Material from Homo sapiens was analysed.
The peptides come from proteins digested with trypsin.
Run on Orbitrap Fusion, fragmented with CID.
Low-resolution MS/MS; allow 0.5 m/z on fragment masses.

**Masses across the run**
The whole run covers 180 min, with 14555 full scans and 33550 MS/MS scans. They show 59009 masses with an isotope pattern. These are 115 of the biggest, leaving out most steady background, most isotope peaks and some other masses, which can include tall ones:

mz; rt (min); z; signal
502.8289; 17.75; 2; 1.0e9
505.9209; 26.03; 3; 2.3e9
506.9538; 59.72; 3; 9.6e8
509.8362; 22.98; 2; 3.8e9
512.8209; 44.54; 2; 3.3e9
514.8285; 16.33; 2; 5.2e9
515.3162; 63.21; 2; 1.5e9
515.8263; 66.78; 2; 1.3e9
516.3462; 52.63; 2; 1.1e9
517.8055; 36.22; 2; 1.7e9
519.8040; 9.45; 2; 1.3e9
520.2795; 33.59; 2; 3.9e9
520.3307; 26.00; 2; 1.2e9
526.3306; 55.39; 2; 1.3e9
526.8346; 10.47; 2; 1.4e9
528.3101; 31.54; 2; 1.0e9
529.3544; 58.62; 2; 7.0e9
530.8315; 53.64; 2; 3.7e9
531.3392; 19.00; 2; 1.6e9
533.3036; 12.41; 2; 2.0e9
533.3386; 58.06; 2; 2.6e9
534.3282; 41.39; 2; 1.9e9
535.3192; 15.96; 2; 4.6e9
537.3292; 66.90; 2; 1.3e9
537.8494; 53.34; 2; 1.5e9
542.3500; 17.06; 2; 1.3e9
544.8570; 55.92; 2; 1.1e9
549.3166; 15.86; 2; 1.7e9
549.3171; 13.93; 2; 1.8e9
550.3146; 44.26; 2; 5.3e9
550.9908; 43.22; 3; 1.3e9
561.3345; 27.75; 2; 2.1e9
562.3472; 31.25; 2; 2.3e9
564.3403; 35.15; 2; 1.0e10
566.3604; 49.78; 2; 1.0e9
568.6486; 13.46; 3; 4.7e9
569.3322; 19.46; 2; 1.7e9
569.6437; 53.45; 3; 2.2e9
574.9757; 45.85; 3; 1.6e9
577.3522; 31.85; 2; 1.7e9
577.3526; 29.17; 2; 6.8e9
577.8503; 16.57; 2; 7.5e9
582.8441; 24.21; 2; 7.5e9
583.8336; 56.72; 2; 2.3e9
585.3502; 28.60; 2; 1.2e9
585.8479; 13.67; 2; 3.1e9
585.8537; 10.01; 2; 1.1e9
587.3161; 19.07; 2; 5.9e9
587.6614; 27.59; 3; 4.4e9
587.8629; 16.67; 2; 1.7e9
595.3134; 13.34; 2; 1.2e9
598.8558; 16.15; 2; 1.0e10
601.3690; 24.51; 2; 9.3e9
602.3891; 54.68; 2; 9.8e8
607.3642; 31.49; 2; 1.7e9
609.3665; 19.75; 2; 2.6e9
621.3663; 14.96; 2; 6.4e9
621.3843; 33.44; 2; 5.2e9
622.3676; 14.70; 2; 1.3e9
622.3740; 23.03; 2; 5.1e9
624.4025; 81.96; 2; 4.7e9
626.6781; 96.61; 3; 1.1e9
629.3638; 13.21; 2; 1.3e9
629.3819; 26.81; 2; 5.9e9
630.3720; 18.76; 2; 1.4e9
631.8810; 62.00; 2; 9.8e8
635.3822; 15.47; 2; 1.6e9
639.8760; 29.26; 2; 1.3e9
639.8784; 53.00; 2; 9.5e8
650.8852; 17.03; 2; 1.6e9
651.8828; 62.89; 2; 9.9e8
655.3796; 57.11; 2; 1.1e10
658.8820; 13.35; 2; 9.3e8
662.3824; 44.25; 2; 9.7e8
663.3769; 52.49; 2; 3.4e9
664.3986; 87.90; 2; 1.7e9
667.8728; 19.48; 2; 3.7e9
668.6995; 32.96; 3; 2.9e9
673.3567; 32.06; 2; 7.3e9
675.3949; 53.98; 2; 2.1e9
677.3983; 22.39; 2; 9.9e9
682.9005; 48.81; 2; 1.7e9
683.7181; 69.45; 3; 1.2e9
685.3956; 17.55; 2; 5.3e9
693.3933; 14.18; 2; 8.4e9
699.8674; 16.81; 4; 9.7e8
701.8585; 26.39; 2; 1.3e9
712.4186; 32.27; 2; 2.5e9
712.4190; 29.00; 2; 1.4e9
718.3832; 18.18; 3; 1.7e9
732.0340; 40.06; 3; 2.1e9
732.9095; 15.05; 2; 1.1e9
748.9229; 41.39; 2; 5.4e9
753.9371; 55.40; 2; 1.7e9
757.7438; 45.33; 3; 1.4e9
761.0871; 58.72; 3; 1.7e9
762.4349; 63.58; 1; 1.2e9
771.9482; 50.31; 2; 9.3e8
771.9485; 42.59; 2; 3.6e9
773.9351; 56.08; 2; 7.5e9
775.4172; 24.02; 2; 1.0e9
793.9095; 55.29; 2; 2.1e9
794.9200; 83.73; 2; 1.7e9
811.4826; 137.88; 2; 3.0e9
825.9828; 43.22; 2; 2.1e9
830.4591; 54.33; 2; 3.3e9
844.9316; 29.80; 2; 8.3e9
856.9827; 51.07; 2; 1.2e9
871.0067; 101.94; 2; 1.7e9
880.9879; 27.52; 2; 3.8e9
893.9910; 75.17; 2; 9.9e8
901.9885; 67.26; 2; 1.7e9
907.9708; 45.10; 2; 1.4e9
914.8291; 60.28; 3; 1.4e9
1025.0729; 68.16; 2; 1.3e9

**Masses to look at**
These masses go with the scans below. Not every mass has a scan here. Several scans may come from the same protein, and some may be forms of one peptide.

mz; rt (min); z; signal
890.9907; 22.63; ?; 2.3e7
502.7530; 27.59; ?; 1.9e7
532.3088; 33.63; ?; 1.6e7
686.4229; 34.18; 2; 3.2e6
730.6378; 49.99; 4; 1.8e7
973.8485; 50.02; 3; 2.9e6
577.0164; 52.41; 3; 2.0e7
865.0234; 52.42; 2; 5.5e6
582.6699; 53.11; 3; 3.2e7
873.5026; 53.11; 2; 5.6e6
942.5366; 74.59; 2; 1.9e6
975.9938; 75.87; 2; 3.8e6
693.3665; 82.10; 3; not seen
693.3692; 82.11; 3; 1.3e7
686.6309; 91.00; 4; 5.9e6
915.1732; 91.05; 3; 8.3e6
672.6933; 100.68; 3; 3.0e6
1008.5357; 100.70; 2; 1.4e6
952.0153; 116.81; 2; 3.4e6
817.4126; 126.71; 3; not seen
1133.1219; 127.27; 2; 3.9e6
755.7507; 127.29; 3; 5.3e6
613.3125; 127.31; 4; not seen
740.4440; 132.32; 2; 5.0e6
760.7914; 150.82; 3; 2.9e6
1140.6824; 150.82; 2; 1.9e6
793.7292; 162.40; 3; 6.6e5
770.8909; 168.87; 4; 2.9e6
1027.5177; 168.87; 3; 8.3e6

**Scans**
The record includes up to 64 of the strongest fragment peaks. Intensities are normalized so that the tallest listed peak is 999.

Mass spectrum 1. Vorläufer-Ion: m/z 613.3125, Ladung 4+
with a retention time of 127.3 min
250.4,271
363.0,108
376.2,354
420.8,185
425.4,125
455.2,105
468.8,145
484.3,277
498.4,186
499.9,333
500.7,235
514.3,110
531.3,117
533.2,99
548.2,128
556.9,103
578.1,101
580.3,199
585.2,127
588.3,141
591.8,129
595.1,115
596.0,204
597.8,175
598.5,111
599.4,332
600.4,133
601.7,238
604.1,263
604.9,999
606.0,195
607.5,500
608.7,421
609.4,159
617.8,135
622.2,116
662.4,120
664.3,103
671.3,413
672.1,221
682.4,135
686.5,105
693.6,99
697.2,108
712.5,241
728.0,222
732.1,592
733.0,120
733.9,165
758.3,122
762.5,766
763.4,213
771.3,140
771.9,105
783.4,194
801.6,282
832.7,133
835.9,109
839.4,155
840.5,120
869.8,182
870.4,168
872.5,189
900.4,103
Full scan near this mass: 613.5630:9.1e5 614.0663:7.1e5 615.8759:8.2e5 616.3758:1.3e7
Best match: (tmt)-QQILHSEEFLSFFDHSTR, probability 0.99
Fragment ions: 425.4 [b5^2] | 599.4 [b3] | 600.4 [b3 M+1] | 671.3 [b9^2] | 693.6 [y11^2] | 712.5 [b4] | 728.0 [b10^2] | 762.5 [y6] | 763.4 [y6 M+1] | 801.6 [y13^2]

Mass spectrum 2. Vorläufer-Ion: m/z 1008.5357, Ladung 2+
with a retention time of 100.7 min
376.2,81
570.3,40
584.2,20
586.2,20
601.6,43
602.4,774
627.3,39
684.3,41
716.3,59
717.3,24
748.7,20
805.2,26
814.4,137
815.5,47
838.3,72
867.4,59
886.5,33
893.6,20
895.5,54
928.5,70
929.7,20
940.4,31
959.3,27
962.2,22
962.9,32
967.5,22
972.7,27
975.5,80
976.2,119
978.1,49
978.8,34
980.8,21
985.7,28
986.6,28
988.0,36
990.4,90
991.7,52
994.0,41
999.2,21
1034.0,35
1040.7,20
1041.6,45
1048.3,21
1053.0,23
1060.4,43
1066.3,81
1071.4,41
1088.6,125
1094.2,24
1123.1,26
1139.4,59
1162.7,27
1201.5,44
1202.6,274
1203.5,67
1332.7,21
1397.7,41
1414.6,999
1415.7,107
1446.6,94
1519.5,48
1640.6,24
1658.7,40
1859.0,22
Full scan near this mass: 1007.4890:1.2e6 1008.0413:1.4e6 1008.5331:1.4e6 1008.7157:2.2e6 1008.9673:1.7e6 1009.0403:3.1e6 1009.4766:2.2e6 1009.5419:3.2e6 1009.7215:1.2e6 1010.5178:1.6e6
Best match: (tmt)-QLVNMC(cam)INPDPEK(tmt), probability 0.99
Fragment ions: 376.2 [y1] | 570.3 [b3] | 602.4 [y3] | 684.3 [b4] | 814.4 [y5] | 928.5 [y6] | 929.7 [y6 M+1] | 975.5 [b6] | 1041.6 [y7] | 1088.6 [b7] | 1201.5 [y8] | 1202.6 [b8] | 1203.5 [b8 M+1] | 1332.7 [y9] | 1397.7 [b10-17] | 1414.6 [b10] | 1415.7 [b10 M+1] | 1446.6 [y10] | 1658.7 [y12]

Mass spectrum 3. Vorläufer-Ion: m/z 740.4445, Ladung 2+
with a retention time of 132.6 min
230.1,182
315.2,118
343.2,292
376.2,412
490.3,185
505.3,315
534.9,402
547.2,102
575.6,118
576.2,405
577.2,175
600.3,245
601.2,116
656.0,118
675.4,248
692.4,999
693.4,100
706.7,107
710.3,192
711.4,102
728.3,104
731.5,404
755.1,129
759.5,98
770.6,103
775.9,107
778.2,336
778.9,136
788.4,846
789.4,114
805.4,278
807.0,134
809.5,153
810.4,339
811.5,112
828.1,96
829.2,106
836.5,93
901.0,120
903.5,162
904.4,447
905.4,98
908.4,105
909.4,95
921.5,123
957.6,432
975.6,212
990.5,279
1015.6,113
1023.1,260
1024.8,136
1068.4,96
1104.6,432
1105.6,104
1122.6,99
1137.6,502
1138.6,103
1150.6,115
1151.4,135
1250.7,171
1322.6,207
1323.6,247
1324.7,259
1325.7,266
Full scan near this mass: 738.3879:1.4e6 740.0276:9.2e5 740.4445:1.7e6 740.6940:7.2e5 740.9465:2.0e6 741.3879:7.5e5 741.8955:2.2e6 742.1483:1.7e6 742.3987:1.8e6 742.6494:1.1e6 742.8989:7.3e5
Best match: (tmt)-LVEVFSAEK(tmt), probability 0.95
Fragment ions: 315.2 [a1] | 343.2 [b1] | 376.2 [y1] | 505.3 [y2] | 576.2 [y3] | 577.2 [y3 M+1] | 731.5 [precursor-18^2] | 810.4 [y5] | 811.5 [y5 M+1] | 904.4 [b6] | 905.4 [b6 M+1] | 957.6 [b7-18] | 975.6 [b7] | 1104.6 [b8] | 1105.6 [b8 M+1] | 1137.6 [y8] | 1138.6 [y8 M+1]

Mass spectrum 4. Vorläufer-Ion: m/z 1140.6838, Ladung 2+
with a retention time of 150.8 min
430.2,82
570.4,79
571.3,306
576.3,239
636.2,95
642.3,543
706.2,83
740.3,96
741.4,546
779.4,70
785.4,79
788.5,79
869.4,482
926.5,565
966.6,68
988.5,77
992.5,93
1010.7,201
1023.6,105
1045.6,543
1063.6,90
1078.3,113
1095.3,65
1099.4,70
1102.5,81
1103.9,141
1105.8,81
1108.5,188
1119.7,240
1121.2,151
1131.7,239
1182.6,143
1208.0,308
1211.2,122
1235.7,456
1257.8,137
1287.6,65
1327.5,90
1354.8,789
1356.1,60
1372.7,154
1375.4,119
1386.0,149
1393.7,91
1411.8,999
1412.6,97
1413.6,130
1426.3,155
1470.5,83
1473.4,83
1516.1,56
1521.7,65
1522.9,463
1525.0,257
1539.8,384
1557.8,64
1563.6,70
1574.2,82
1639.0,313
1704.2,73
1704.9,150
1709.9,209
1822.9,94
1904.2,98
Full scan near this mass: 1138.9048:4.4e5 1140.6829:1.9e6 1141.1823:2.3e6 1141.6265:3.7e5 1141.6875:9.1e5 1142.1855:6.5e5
Best match: (tmt)-EVIAVQGPPDGTVLVSIK(tmt), probability 0.99
Fragment ions: 430.2 [a2] | 571.3 [b3] | 576.3 [y3] | 642.3 [b4] | 741.4 [b5] | 788.5 [y5] | 869.4 [b6] | 926.5 [b7] | 988.5 [y7] | 1023.6 [b8] | 1045.6 [y8] | 1102.5 [b9-18] | 1131.7 [precursor-18^2] | 1235.7 [b10] | 1257.8 [y10] | 1354.8 [y11] | 1393.7 [b12] | 1411.8 [y12] | 1412.6 [y12 M+1] | 1521.7 [y13-18] | 1539.8 [y13] | 1639.0 [y14] | 1704.9 [b15] | 1709.9 [y15] | 1904.2 [y17-18]

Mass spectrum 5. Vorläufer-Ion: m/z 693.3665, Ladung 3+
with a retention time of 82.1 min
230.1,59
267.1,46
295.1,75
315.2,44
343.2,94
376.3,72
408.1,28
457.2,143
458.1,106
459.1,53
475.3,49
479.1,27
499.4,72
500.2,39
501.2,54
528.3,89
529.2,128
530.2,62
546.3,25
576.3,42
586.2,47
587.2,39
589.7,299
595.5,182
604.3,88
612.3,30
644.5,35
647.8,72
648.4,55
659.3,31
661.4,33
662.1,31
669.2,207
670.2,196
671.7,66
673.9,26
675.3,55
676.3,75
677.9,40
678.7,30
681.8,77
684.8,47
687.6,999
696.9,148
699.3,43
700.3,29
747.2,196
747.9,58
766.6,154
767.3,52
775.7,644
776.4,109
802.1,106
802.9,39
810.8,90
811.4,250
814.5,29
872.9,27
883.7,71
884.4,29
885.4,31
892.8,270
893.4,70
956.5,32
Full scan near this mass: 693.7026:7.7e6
Best match: FFYAGTPPAGLAADSHVK(tmt), probability 0.99
Fragment ions: 267.1 [a2] | 295.1 [b2] | 457.2 [y2-18] | 475.3 [y2] | 529.2 [b4] | 586.2 [b5] | 595.5 [y16^3] | 612.3 [y3] | 647.8 [y11^2] | 669.2 [b6-18] | 687.6 [precursor-18^3] | 696.9 [y12^2] | 699.3 [y4] | 747.2 [y13^2] | 775.7 [y14^2] | 802.1 [y15-18^2 or b16^2] | 811.4 [y15^2] | 814.5 [y5] | 885.4 [y6] | 892.8 [y16^2] | 956.5 [y7]

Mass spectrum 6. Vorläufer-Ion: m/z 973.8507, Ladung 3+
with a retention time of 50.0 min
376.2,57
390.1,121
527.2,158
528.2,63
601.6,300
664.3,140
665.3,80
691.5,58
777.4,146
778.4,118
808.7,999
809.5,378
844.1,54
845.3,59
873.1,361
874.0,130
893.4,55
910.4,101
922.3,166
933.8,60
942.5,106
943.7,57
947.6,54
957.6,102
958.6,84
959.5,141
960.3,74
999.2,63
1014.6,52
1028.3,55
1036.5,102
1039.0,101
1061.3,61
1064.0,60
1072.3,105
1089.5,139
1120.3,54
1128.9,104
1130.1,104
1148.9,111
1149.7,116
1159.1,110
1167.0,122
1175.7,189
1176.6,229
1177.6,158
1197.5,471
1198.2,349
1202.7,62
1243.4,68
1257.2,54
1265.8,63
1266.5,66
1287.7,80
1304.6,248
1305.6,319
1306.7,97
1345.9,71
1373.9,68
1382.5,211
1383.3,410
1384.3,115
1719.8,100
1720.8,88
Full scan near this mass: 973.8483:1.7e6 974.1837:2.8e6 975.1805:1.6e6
Best match: (tmt)-C(cam)HPGYK(tmt)PTTDEPTTVIC(cam)QK(tmt), probability 0.99
Fragment ions: 376.2 [y1] | 390.1 [b1] | 527.2 [b2] | 528.2 [b2 M+1] | 601.6 [b6^2] | 664.3 [y3] | 665.3 [y3 M+1] | 777.4 [y4] | 808.7 [b10^2] | 844.1 [y18^3] | 873.1 [b11^2] | 959.5 [y6-18] | 960.3 [y6-18 M+1] | 1039.0 [y14^2] | 1072.3 [b15^2] | 1120.3 [y15^2] | 1128.9 [b16^2] | 1148.9 [y16^2] | 1175.7 [y8] | 1197.5 [y17^2] | 1265.8 [y18^2] | 1287.7 [y9-17] | 1304.6 [y9]

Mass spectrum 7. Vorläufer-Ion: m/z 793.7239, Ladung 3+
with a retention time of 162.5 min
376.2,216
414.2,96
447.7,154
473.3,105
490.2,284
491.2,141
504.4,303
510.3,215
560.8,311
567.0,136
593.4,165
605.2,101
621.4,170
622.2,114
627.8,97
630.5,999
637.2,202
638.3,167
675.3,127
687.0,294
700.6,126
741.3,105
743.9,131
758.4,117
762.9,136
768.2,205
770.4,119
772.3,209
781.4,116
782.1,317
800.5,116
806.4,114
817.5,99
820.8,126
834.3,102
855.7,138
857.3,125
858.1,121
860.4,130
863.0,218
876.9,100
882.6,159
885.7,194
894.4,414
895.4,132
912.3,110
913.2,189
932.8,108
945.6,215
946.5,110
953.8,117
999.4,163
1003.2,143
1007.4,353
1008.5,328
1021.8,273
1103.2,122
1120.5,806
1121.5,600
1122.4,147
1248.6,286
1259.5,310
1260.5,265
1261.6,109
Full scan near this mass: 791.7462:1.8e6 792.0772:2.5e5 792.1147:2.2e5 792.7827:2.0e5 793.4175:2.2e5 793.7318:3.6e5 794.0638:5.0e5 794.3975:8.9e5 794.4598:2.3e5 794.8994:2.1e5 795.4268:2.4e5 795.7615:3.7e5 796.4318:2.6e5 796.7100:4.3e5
Best match: (tmt)-DFC(cam)LEILPYSGSMM(ox)GGK(tmt), probability 0.45; or (tmt)-DFC(cam)LEILPYSGSM(ox)MGGK(tmt), probability 0.40
The fragments leave the site open.
Fragment ions, assuming the first: 376.2 [y1] | 490.2 [y3] | 504.4 [b6^2] | 560.8 [b7^2] | 630.5 [y10^2] | 637.2 [y4] | 687.0 [y11^2] | 762.9 [b11^2] | 768.2 [y5] | 806.4 [b12^2] | 894.4 [b5] | 895.4 [b5 M+1] | 912.3 [y7] | 945.6 [b14^2] | 999.4 [y8] | 1007.4 [b6] | 1120.5 [b7] | 1121.5 [b7 M+1] | 1259.5 [y10] | 1260.5 [y10 M+1]

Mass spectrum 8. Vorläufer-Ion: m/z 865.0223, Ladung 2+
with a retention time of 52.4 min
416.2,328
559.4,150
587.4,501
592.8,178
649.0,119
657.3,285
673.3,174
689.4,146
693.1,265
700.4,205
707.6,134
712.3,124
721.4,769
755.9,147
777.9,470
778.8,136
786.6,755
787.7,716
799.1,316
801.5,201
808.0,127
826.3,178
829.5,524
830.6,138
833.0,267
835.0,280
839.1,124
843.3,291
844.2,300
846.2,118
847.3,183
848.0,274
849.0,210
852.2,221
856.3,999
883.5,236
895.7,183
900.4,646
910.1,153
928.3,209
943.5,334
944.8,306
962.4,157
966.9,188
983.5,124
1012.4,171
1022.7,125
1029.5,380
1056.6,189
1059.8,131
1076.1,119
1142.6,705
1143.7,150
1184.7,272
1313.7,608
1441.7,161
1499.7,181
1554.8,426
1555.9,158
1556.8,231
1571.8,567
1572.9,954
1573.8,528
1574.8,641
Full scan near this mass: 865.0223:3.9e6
Best match: (tmt)-K(tmt)IENLQEQLR, probability 0.99
Fragment ions: 416.2 [y3] | 559.4 [a1] | 587.4 [b1] | 592.8 [b6^2] | 673.3 [y5] | 700.4 [b2] | 721.4 [b8^2] | 777.9 [b9^2] | 786.6 [y6] | 801.5 [a3] | 829.5 [b3] | 830.6 [b3 M+1] | 856.3 [precursor-18^2] | 900.4 [y7] | 943.5 [b4] | 1029.5 [y8] | 1056.6 [b5] | 1142.6 [y9] | 1143.7 [y9 M+1] | 1184.7 [b6] | 1313.7 [b7] | 1441.7 [b8] | 1554.8 [b9] | 1555.9 [b9 M+1]

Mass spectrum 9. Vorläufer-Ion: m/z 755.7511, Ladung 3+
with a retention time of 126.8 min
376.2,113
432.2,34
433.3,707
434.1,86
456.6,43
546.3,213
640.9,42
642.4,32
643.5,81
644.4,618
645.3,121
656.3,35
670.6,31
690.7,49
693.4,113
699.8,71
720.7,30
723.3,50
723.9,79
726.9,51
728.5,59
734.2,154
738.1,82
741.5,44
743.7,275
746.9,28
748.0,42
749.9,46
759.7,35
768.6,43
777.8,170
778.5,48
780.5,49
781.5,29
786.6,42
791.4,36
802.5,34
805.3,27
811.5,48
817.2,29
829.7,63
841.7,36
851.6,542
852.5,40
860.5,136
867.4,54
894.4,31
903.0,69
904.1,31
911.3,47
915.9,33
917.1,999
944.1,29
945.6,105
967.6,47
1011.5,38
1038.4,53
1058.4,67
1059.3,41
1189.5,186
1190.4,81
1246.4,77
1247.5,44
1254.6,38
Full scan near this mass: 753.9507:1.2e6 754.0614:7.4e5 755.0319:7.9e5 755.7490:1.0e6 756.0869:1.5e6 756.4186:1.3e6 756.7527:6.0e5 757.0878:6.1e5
Best match: (tmt)-STLLPPEASEGSSSFLGK(tmt), probability 0.99
Fragment ions: 376.2 [y1] | 433.3 [y2] | 434.1 [y2 M+1] | 546.3 [y3] | 644.4 [b4] | 645.3 [b4 M+1] | 656.3 [b11^2] | 693.4 [y4] | 734.2 [b13-18^2] | 741.5 [b5] | 743.7 [b13^2] | 777.8 [b14-18^2] | 780.5 [y5] | 781.5 [y5 M+1] | 811.5 [y14^2] | 851.6 [b15-18^2] | 860.5 [b15^2] | 867.4 [y6] | 917.1 [b16^2] | 945.6 [b17^2] | 967.6 [b7] | 1011.5 [y8] | 1254.6 [b10]

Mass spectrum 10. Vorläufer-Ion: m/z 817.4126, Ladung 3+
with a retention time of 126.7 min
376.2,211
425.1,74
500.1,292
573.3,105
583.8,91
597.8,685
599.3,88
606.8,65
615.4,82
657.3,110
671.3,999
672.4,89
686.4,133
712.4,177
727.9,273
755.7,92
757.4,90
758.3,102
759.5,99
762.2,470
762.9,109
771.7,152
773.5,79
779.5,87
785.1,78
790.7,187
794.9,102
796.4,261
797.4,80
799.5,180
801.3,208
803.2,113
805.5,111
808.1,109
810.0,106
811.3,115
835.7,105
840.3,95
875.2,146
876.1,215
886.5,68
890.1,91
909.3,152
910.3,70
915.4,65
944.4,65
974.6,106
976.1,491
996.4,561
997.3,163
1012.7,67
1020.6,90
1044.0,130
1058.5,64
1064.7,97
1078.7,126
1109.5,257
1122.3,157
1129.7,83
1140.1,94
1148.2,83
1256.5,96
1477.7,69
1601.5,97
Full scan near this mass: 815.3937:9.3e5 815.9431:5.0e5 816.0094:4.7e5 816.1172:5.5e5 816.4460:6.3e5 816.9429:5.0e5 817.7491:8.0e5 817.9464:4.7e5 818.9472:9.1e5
The same neutral mass as scan 1, in a different charge state. The peaks in common include that scan's b3, b4, b5^2, b9^2, b10^2, y6 and y13^2.
Best match: (tmt)-QQILHSEEFLSFFDHSTR, probability 0.99
Fragment ions: 425.1 [b5^2] | 500.1 [y4] | 597.8 [b8^2] | 599.3 [b3] | 671.3 [b9^2] | 712.4 [b4] | 727.9 [b10^2] | 758.3 [y12^2] | 762.2 [y6] | 771.7 [b11^2] | 801.3 [y13^2] | 811.3 [precursor-18^3] | 909.3 [y7] | 910.3 [y7 M+1] | 976.1 [b14^2] | 996.4 [y8] | 997.3 [y8 M+1] | 1109.5 [y9] | 1129.7 [b17-18^2] | 1256.5 [y10] | 1601.5 [y13]

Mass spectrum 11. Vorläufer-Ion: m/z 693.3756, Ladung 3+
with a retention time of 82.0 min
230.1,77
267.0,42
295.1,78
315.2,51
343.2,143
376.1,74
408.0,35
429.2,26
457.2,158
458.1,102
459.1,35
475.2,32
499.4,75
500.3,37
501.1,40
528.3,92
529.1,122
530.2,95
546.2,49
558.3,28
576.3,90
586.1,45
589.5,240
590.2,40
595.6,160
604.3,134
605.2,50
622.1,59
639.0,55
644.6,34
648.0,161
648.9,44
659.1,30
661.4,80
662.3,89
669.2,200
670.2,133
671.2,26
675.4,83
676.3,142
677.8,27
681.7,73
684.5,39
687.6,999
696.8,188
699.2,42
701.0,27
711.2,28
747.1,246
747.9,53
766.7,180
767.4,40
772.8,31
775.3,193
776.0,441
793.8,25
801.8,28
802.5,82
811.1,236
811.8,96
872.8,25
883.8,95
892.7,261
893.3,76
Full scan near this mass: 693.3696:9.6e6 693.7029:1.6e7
The same precursor as scan 5 and at about the same time. The peaks in common include that scan's y4, y11^2, y12^2, y13^2, y14^2, y15^2, y16^2 and y16^3.
Best match: FFYAGTPPAGLAADSHVK(tmt), probability 0.90
Fragment ions: 267.0 [a2] | 295.1 [b2] | 457.2 [y2-18] | 475.2 [y2] | 529.1 [b4] | 586.1 [b5] | 595.6 [y16^3] | 648.0 [y11^2] | 669.2 [b6-18] | 687.6 [precursor-18^3] | 696.8 [y12^2] | 699.2 [y4] | 747.1 [y13^2] | 775.3 [y14^2] | 802.5 [b16^2] | 811.1 [y15^2] | 892.7 [y16^2]

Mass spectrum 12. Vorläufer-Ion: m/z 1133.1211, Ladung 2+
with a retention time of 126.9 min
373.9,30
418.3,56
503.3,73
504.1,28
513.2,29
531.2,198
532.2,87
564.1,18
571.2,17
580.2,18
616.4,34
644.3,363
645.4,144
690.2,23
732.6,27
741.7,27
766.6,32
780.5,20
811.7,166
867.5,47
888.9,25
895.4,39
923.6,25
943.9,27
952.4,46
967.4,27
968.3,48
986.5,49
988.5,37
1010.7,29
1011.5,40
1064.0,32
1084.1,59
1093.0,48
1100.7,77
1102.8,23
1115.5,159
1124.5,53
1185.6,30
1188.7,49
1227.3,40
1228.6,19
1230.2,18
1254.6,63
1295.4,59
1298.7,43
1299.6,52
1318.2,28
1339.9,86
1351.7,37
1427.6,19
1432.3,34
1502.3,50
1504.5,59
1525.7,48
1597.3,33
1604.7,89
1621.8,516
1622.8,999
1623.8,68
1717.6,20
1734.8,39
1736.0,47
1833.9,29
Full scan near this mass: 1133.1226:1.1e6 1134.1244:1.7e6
The same neutral mass as scan 9, in a different charge state and at about the same time. The peaks in common include scan 9's b4, b7, b10, y5, y6, y8 and y14^2.
Best match: (tmt)-STLLPPEASEGSSSFLGK(tmt), probability 0.99
Fragment ions: 418.3 [b2] | 503.3 [a3] | 513.2 [b3-18] | 531.2 [b3] | 532.2 [b3 M+1] | 616.4 [a4] | 644.3 [b4] | 645.4 [b4 M+1] | 780.5 [y5] | 811.7 [y14^2] | 867.5 [y6] | 967.4 [b7] | 1011.5 [y8] | 1254.6 [b10] | 1298.7 [y11] | 1427.6 [y12] | 1604.7 [y14-17] | 1621.8 [y14] | 1734.8 [y15] | 1736.0 [y15 M+1]

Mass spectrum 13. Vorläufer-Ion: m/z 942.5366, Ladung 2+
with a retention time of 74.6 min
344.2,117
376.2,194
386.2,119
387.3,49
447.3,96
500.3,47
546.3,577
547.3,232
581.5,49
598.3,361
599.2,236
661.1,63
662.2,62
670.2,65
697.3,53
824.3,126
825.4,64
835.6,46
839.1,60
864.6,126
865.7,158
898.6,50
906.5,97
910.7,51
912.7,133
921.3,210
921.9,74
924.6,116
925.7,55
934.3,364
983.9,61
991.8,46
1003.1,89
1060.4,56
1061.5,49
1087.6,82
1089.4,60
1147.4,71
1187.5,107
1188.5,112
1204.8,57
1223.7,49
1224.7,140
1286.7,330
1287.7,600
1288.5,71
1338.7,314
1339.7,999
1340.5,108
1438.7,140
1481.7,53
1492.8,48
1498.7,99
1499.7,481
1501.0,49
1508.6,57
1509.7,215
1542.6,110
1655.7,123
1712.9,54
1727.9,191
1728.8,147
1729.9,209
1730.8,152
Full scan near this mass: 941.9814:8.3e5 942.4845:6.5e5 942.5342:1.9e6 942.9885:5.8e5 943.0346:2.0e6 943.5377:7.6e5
Best match: (tmt)-RPDVTYVYDVAK(tmt), probability 0.99
Fragment ions: 376.2 [y1] | 386.2 [b1] | 447.3 [y2] | 546.3 [y3] | 547.3 [y3 M+1] | 598.3 [b3] | 697.3 [b4] | 824.3 [y5] | 825.4 [y5 M+1] | 906.5 [y6-17] | 934.3 [precursor-17^2] | 1187.5 [y8] | 1223.7 [b8] | 1286.7 [y9] | 1338.7 [b9] | 1481.7 [y11-17] | 1498.7 [y11]

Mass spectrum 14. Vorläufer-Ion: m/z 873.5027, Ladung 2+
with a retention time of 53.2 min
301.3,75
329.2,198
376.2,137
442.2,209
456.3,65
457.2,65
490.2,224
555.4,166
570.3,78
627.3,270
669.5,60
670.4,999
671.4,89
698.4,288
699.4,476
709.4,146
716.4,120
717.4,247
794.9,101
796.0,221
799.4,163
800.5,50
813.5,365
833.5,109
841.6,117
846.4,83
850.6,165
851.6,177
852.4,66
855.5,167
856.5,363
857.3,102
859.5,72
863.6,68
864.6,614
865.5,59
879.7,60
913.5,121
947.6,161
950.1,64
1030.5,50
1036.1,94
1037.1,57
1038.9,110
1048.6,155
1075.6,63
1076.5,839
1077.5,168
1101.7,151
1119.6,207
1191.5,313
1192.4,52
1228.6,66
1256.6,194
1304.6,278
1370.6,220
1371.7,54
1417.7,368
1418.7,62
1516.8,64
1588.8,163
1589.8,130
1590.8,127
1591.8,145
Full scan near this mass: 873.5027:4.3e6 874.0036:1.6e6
Best match: (tmt)-VILDYNTAHNK(tmt), probability 0.99
Fragment ions: 301.3 [a1] | 329.2 [b1] | 376.2 [y1] | 442.2 [b2] | 457.2 [y6^2] | 490.2 [y2] | 555.4 [b3] | 627.3 [y3] | 670.4 [b4] | 671.4 [b4 M+1] | 698.4 [y4] | 709.4 [y10^2] | 799.4 [y5] | 800.5 [y5 M+1] | 833.5 [b5] | 864.6 [precursor-18^2] | 913.5 [y6] | 947.6 [b6] | 1030.5 [b7-18] | 1048.6 [b7] | 1076.5 [y7] | 1077.5 [y7 M+1] | 1119.6 [b8] | 1191.5 [y8] | 1192.4 [y8 M+1] | 1228.6 [a9] | 1256.6 [b9] | 1304.6 [y9] | 1370.6 [b10] | 1371.7 [b10 M+1] | 1417.7 [y10] | 1418.7 [y10 M+1]

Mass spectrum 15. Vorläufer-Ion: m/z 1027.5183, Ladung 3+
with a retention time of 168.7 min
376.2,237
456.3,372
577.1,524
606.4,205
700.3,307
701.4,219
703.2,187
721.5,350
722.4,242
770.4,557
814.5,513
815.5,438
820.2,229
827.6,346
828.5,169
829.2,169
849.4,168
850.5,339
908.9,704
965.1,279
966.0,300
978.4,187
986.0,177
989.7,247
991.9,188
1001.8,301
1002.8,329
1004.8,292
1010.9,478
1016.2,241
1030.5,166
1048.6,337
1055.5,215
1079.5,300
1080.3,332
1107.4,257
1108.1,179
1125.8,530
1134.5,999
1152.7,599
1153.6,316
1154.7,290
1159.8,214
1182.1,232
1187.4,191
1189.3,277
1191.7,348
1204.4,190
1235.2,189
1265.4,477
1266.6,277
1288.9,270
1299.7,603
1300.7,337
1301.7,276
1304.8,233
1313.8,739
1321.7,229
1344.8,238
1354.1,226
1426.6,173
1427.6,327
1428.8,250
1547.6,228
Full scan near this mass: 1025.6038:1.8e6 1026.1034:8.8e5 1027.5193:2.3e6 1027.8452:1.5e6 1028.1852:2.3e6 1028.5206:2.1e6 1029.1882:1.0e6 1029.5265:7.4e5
Best match: (tmt)-LLPFNPQLFQNNC(cam)GETEQDTEK(tmt), probability 0.99
Fragment ions: 376.2 [y1] | 456.3 [b2] | 606.4 [y3] | 700.3 [b4] | 721.5 [y4] | 770.4 [y11^2] | 814.5 [b5] | 827.6 [y12^2] | 849.4 [y5] | 908.9 [b13^2] | 965.1 [y14^2] | 978.4 [y6] | 1001.8 [b15^2] | 1079.5 [y7] | 1134.5 [y17^2] | 1152.7 [b8] | 1153.6 [b8 M+1] | 1182.1 [y18-18^2] | 1265.4 [y9] | 1266.6 [y9 M+1] | 1288.9 [b20^2] | 1299.7 [b9] | 1300.7 [b9 M+1] | 1427.6 [b10] | 1428.8 [b10 M+1]

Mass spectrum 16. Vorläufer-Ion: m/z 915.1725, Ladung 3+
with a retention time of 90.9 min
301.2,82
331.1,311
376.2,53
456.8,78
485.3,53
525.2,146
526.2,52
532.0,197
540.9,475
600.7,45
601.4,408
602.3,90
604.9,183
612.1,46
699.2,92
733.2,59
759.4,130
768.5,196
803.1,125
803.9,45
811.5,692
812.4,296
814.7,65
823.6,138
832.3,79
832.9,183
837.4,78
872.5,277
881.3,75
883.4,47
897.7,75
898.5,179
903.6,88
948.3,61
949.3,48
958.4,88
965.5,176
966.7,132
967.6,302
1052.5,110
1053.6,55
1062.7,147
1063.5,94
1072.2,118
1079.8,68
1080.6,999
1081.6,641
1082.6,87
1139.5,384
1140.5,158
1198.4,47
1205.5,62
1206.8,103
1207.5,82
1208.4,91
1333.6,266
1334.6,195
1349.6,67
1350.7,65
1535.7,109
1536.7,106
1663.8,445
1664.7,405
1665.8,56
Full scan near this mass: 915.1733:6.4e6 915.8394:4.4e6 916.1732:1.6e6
Best match: (tmt)-TPGPPSAQSSPIDAQPATPLPQK(tmt), probability 0.99
Fragment ions: 301.2 [y3^2] | 331.1 [b1] | 376.2 [y1] | 456.8 [y6^2] | 485.3 [b3] | 540.9 [y8^2] | 601.4 [y3] | 602.3 [y3 M+1] | 604.9 [y9^2] | 759.4 [b14-18^2] | 768.5 [b14^2] | 803.1 [y13^2] | 811.5 [y5] | 812.4 [y5 M+1] | 823.6 [b15-18^2] | 832.3 [b15^2] | 837.4 [b7] | 965.5 [b8] | 966.7 [b18^2] | 1052.5 [b9] | 1053.6 [b9 M+1] | 1062.7 [y8-18] | 1072.2 [b20^2] | 1080.6 [y8] | 1139.5 [b10] | 1140.5 [b10 M+1] | 1207.5 [y22^2] | 1349.6 [b12] | 1350.7 [b12 M+1] | 1535.7 [b14] | 1536.7 [b14 M+1] | 1663.8 [b15] | 1664.7 [b15 M+1]

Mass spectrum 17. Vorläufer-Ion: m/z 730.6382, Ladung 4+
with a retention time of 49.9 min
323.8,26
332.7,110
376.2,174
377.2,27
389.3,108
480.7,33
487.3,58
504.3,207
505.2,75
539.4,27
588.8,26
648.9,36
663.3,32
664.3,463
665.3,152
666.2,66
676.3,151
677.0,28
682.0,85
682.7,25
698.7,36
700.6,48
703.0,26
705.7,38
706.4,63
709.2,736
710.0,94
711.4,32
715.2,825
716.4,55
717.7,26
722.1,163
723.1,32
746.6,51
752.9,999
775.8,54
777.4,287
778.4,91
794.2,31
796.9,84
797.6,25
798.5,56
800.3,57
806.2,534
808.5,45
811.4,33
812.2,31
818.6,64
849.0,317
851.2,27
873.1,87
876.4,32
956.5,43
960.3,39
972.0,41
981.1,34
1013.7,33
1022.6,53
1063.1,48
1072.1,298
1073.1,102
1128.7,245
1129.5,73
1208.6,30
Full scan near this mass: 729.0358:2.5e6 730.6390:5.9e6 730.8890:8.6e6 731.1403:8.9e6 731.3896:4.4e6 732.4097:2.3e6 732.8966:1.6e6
The same neutral mass as scan 6, in a different charge state and at about the same time. Recurring here: scan 6's b10^2, b11^2, b15^2, b16^2, y1, y3 and y4.
Best match: (tmt)-C(cam)HPGYK(tmt)PTTDEPTTVIC(cam)QK(tmt), probability 0.99
Fragment ions: 332.7 [y3^2] | 376.2 [y1] | 377.2 [y1 M+1] | 389.3 [y4^2] | 504.3 [y2] | 505.2 [y2 M+1] | 663.3 [b4-18] | 664.3 [y3] | 665.3 [y3 M+1] | 682.0 [b14^3] | 715.2 [b15^3] | 752.9 [b16^3] | 777.4 [y4] | 778.4 [y4 M+1] | 806.2 [b17^3] | 808.5 [b10^2] | 811.4 [y12^2] | 849.0 [b18^3] | 873.1 [b11^2] | 876.4 [y5] | 972.0 [b13^2] | 1022.6 [b14^2] | 1072.1 [b15^2] | 1128.7 [b16^2] | 1208.6 [b17^2]

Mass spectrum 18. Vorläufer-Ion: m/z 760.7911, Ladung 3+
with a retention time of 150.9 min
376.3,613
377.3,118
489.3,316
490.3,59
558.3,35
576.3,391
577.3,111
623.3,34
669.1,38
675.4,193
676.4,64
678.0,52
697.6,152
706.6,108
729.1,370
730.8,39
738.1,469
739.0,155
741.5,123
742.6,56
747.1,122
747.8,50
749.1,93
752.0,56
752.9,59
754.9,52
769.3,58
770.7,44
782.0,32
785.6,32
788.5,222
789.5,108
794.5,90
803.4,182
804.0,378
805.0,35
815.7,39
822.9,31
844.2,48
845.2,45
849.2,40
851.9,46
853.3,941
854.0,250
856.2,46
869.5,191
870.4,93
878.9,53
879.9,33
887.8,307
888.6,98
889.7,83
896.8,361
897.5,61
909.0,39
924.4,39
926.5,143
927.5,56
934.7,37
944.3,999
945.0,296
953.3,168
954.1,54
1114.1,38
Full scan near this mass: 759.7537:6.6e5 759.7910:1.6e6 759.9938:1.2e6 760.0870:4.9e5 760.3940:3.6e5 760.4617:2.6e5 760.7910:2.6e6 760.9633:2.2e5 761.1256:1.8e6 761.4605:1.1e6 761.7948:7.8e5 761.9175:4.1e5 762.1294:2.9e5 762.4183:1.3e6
The same neutral mass as scan 4, at another charge and at about the same time. Recurring here: that scan's b5, b6, b7, y3 and y5.
Best match: (tmt)-EVIAVQGPPDGTVLVSIK(tmt), probability 0.99
Fragment ions: 376.3 [y1] | 377.3 [y1 M+1] | 489.3 [y2] | 490.3 [y2 M+1] | 558.3 [y3-18] | 576.3 [y3] | 577.3 [y3 M+1] | 675.4 [y4] | 676.4 [y4 M+1] | 678.0 [y11^2] | 697.6 [b12^2 or y12-18^2] | 706.6 [y12^2] | 738.1 [b13-18^2] | 741.5 [b5] | 742.6 [b5 M+1] | 747.1 [b13^2] | 788.5 [y5] | 789.5 [y5 M+1] | 794.5 [b14-18^2] | 803.4 [b14^2] | 853.3 [b15^2] | 869.5 [b6] | 870.4 [b6 M+1] | 887.8 [y6 or b16-18^2] | 896.8 [b16^2] | 926.5 [b7] | 927.5 [b7 M+1]

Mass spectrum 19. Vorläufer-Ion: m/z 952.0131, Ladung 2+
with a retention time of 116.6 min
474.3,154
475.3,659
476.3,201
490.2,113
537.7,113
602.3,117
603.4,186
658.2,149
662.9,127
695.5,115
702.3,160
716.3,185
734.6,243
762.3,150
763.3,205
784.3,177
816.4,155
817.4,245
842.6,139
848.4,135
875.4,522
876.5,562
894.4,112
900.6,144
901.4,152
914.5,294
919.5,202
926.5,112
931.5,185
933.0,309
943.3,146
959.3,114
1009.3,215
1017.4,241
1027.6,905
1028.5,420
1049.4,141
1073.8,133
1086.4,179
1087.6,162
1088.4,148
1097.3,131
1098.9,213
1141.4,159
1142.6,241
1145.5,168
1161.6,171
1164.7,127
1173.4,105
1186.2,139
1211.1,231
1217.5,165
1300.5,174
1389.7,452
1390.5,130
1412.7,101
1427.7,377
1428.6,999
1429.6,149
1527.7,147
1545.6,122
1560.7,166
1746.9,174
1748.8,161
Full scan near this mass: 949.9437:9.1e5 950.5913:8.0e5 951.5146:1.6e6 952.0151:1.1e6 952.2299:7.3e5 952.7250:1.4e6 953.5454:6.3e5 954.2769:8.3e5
Best match: (tmt)-LMQC(cam)LPN(deam)PEDVK(tmt), probability 0.65; or (tmt)-LMQ(deam)C(cam)LPNPEDVK(tmt), probability 0.10; or none of these, probability 0.25
The fragments leave the site open.
Fragment ions, assuming the first: 474.3 [b2] | 475.3 [y2] | 476.3 [y2 M+1] | 602.3 [b3] | 762.3 [b4] | 816.4 [y5] | 875.4 [b5] | 931.5 [y6] | 1028.5 [y7] | 1412.7 [y10-17] | 1428.6 [b10] | 1527.7 [b11] | 1560.7 [y11]

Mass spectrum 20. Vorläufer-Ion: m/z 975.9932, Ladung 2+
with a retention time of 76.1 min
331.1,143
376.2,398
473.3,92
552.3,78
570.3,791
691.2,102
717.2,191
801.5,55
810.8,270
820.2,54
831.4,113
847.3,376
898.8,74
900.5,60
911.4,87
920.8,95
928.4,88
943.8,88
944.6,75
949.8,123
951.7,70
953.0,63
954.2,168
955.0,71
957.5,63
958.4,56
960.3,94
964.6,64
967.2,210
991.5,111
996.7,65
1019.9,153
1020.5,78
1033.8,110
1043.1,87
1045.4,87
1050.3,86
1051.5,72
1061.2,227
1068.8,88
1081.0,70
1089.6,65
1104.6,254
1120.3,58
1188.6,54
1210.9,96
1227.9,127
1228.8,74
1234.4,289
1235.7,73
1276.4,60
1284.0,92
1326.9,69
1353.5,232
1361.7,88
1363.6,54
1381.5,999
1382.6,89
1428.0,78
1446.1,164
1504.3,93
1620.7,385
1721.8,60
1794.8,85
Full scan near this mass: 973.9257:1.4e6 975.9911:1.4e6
Best match: (tmt)-TPSC(cam)GDIC(cam)NFPPK(tmt), probability 0.99
Fragment ions: 331.1 [b1] | 376.2 [y1] | 473.3 [y2] | 552.3 [y3-18] | 570.3 [y3] | 717.2 [y4] | 810.8 [y12^2] | 831.4 [y5] | 847.3 [b6] | 960.3 [b7] | 967.2 [precursor-18^2] | 991.5 [y6] | 1104.6 [y7] | 1120.3 [b8] | 1234.4 [b9] | 1353.5 [a10] | 1363.6 [b10-18] | 1381.5 [b10] | 1382.6 [b10 M+1] | 1620.7 [y12]

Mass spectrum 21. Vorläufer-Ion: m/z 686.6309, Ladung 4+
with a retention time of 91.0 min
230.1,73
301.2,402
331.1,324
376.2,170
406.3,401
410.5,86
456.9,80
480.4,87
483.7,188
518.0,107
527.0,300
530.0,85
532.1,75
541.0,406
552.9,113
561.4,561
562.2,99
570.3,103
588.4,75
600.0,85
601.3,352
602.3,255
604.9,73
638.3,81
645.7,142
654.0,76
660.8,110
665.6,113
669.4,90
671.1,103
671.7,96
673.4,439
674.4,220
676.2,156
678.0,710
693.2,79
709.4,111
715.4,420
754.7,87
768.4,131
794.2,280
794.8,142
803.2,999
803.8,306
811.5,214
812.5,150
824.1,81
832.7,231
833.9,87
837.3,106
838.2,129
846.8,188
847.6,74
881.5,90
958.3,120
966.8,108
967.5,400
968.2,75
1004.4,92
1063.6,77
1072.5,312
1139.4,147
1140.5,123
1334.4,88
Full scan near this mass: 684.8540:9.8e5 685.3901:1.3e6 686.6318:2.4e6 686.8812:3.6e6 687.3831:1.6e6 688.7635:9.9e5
The same neutral mass as scan 16, in a different charge state and at about the same time. Shared peaks include that scan's y1, y3, y3^2, y5, y6^2, y8^2, y9^2 and y13^2.
Best match: (tmt)-TPGPPSAQSSPIDAQPATPLPQK(tmt), probability 0.99
Fragment ions: 301.2 [y3^2] | 331.1 [b1] | 376.2 [y1] | 406.3 [y5^2] | 456.9 [y6^2] | 541.0 [y8^2] | 601.3 [y3] | 604.9 [y9^2] | 754.7 [y12^2] | 768.4 [b14^2] | 803.2 [y13^2] | 811.5 [y5] | 832.7 [b15^2] | 837.3 [b7] | 846.8 [y14^2] | 966.8 [b18^2] | 1072.5 [b20^2] | 1139.4 [b10] | 1140.5 [b10 M+1]

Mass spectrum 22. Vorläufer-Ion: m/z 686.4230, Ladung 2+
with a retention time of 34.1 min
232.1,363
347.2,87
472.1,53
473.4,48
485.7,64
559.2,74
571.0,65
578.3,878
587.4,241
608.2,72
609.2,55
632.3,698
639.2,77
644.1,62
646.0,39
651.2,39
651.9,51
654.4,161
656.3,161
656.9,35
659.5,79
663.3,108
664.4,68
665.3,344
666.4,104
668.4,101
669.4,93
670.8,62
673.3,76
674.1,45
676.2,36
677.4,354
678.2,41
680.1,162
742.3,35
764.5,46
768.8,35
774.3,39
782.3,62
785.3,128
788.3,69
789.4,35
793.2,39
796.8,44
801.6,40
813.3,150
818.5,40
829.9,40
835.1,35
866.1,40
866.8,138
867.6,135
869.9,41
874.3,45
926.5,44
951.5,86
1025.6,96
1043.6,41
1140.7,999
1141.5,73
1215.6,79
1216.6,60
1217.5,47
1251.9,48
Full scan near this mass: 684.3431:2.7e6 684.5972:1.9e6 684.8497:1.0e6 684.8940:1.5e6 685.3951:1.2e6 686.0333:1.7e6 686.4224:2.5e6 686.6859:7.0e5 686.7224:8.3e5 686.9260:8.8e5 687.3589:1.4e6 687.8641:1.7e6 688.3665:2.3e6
Best match: (tmt)-K(tmt)PELVN(deam)GR, probability 0.95
Fragment ions: 232.1 [y2] | 347.2 [y3] | 587.4 [b1] | 677.4 [precursor-18^2] | 785.3 [y7] | 813.3 [b3] | 926.5 [b4] | 1025.6 [b5] | 1140.7 [b6] | 1141.5 [b6 M+1]

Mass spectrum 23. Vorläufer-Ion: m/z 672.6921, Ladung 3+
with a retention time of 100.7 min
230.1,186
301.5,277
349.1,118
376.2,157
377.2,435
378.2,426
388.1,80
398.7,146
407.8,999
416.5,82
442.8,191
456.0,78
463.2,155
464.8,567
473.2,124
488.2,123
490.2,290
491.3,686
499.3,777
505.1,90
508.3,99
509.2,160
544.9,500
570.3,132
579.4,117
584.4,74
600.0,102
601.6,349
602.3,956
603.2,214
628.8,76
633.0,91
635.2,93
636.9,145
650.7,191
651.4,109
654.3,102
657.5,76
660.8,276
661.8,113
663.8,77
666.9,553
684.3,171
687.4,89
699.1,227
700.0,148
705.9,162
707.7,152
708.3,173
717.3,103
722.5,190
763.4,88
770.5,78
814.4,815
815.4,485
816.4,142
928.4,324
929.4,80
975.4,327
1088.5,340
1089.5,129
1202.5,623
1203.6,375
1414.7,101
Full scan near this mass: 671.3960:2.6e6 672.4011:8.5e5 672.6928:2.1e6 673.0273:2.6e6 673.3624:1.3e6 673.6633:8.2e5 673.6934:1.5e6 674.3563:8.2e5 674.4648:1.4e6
The same neutral mass as scan 2, at another charge and at about the same time. The peaks in common include that scan's b6, b7, b8, b10, y1, y3, y5 and y6.
Best match: (tmt)-QLVNMC(cam)INPDPEK(tmt), probability 0.99
Fragment ions: 301.5 [y3^2] | 376.2 [y1] | 407.8 [y5^2] | 456.0 [y6-18^2] | 464.8 [y6^2] | 488.2 [b6^2 or y2-17] | 505.1 [y2] | 544.9 [b7^2] | 570.3 [b3] | 584.4 [y3-18] | 601.6 [b8^2 or y8^2] | 602.3 [y3] | 603.2 [y3 M+1] | 650.7 [b9^2] | 684.3 [b4] | 708.3 [b10^2] | 717.3 [y4] | 814.4 [y5] | 928.4 [y6] | 929.4 [y6 M+1] | 975.4 [b6] | 1088.5 [b7] | 1089.5 [b7 M+1] | 1202.5 [b8] | 1203.6 [b8 M+1] | 1414.7 [b10]

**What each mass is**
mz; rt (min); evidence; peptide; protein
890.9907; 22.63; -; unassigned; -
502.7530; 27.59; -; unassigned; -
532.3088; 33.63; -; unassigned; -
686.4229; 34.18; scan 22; (tmt)-K(tmt)PELVN(deam)GR; C4BPA
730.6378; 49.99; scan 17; (tmt)-C(cam)HPGYK(tmt)PTTDEPTTVIC(cam)QK(tmt); C4BPA
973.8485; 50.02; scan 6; (tmt)-C(cam)HPGYK(tmt)PTTDEPTTVIC(cam)QK(tmt); C4BPA
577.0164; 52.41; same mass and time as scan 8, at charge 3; (tmt)-K(tmt)IENLQEQLR; ERC1 (or a close relative)
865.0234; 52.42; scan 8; (tmt)-K(tmt)IENLQEQLR; ERC1 (or a close relative)
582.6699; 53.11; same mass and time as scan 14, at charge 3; (tmt)-VILDYNTAHNK(tmt); TRIM25
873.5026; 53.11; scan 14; (tmt)-VILDYNTAHNK(tmt); TRIM25
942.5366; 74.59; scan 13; (tmt)-RPDVTYVYDVAK(tmt); NEK7
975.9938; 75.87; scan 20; (tmt)-TPSC(cam)GDIC(cam)NFPPK(tmt); C4BPA
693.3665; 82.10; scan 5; FFYAGTPPAGLAADSHVK(tmt); ENDOD1
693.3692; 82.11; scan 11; FFYAGTPPAGLAADSHVK(tmt); ENDOD1
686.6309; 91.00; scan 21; (tmt)-TPGPPSAQSSPIDAQPATPLPQK(tmt); SYNJ1
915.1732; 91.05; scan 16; (tmt)-TPGPPSAQSSPIDAQPATPLPQK(tmt); SYNJ1
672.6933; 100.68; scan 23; (tmt)-QLVNMC(cam)INPDPEK(tmt); NEK7
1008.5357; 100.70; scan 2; (tmt)-QLVNMC(cam)INPDPEK(tmt); NEK7
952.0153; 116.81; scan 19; (tmt)-LMQC(cam)LPN(deam)PEDVK(tmt) (uncertain); C4BPA, if the peptide is right
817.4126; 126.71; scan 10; (tmt)-QQILHSEEFLSFFDHSTR; DYNC1I2
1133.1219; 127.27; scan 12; (tmt)-STLLPPEASEGSSSFLGK(tmt); ENDOD1
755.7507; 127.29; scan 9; (tmt)-STLLPPEASEGSSSFLGK(tmt); ENDOD1
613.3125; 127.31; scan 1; (tmt)-QQILHSEEFLSFFDHSTR; DYNC1I2
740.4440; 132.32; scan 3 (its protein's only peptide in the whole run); (tmt)-LVEVFSAEK(tmt); CAPN6 (rests on one peptide)
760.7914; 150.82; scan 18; (tmt)-EVIAVQGPPDGTVLVSIK(tmt); SYNJ1
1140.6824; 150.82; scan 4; (tmt)-EVIAVQGPPDGTVLVSIK(tmt); SYNJ1
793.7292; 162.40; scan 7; (tmt)-DFC(cam)LEILPYSGSMM(ox)GGK(tmt) (site uncertain); SUSD2
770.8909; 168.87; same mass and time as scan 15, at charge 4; (tmt)-LLPFNPQLFQNNC(cam)GETEQDTEK(tmt); ENDOD1
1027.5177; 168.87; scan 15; (tmt)-LLPFNPQLFQNNC(cam)GETEQDTEK(tmt); ENDOD1

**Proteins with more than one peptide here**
- Scans 2, 13 and 23: 2 peptides of Serine/threonine-protein kinase Nek7 (NEK7, Q8TDX7). These scans cover residues 269-293 of its 302 residues.
- Scans 4, 16, 18 and 21: 2 peptides of Synaptojanin-1 (SYNJ1, O43426). These scans cover residues 884-901 and 1075-1097 of its 1573 residues.
- Scans 5, 9, 11, 12 and 15: 3 peptides of Endonuclease domain-containing 1 protein (ENDOD1, O94919). These scans cover residues 37-54, 257-278 and 313-330 of its 500 residues.
- Scans 6, 17, 20 and 22: 3 peptides of C4b-binding protein alpha chain (C4BPA, P04003). These scans cover residues 332-350, 419-431 and 486-493 of its 597 residues. Scan 19 may belong here too.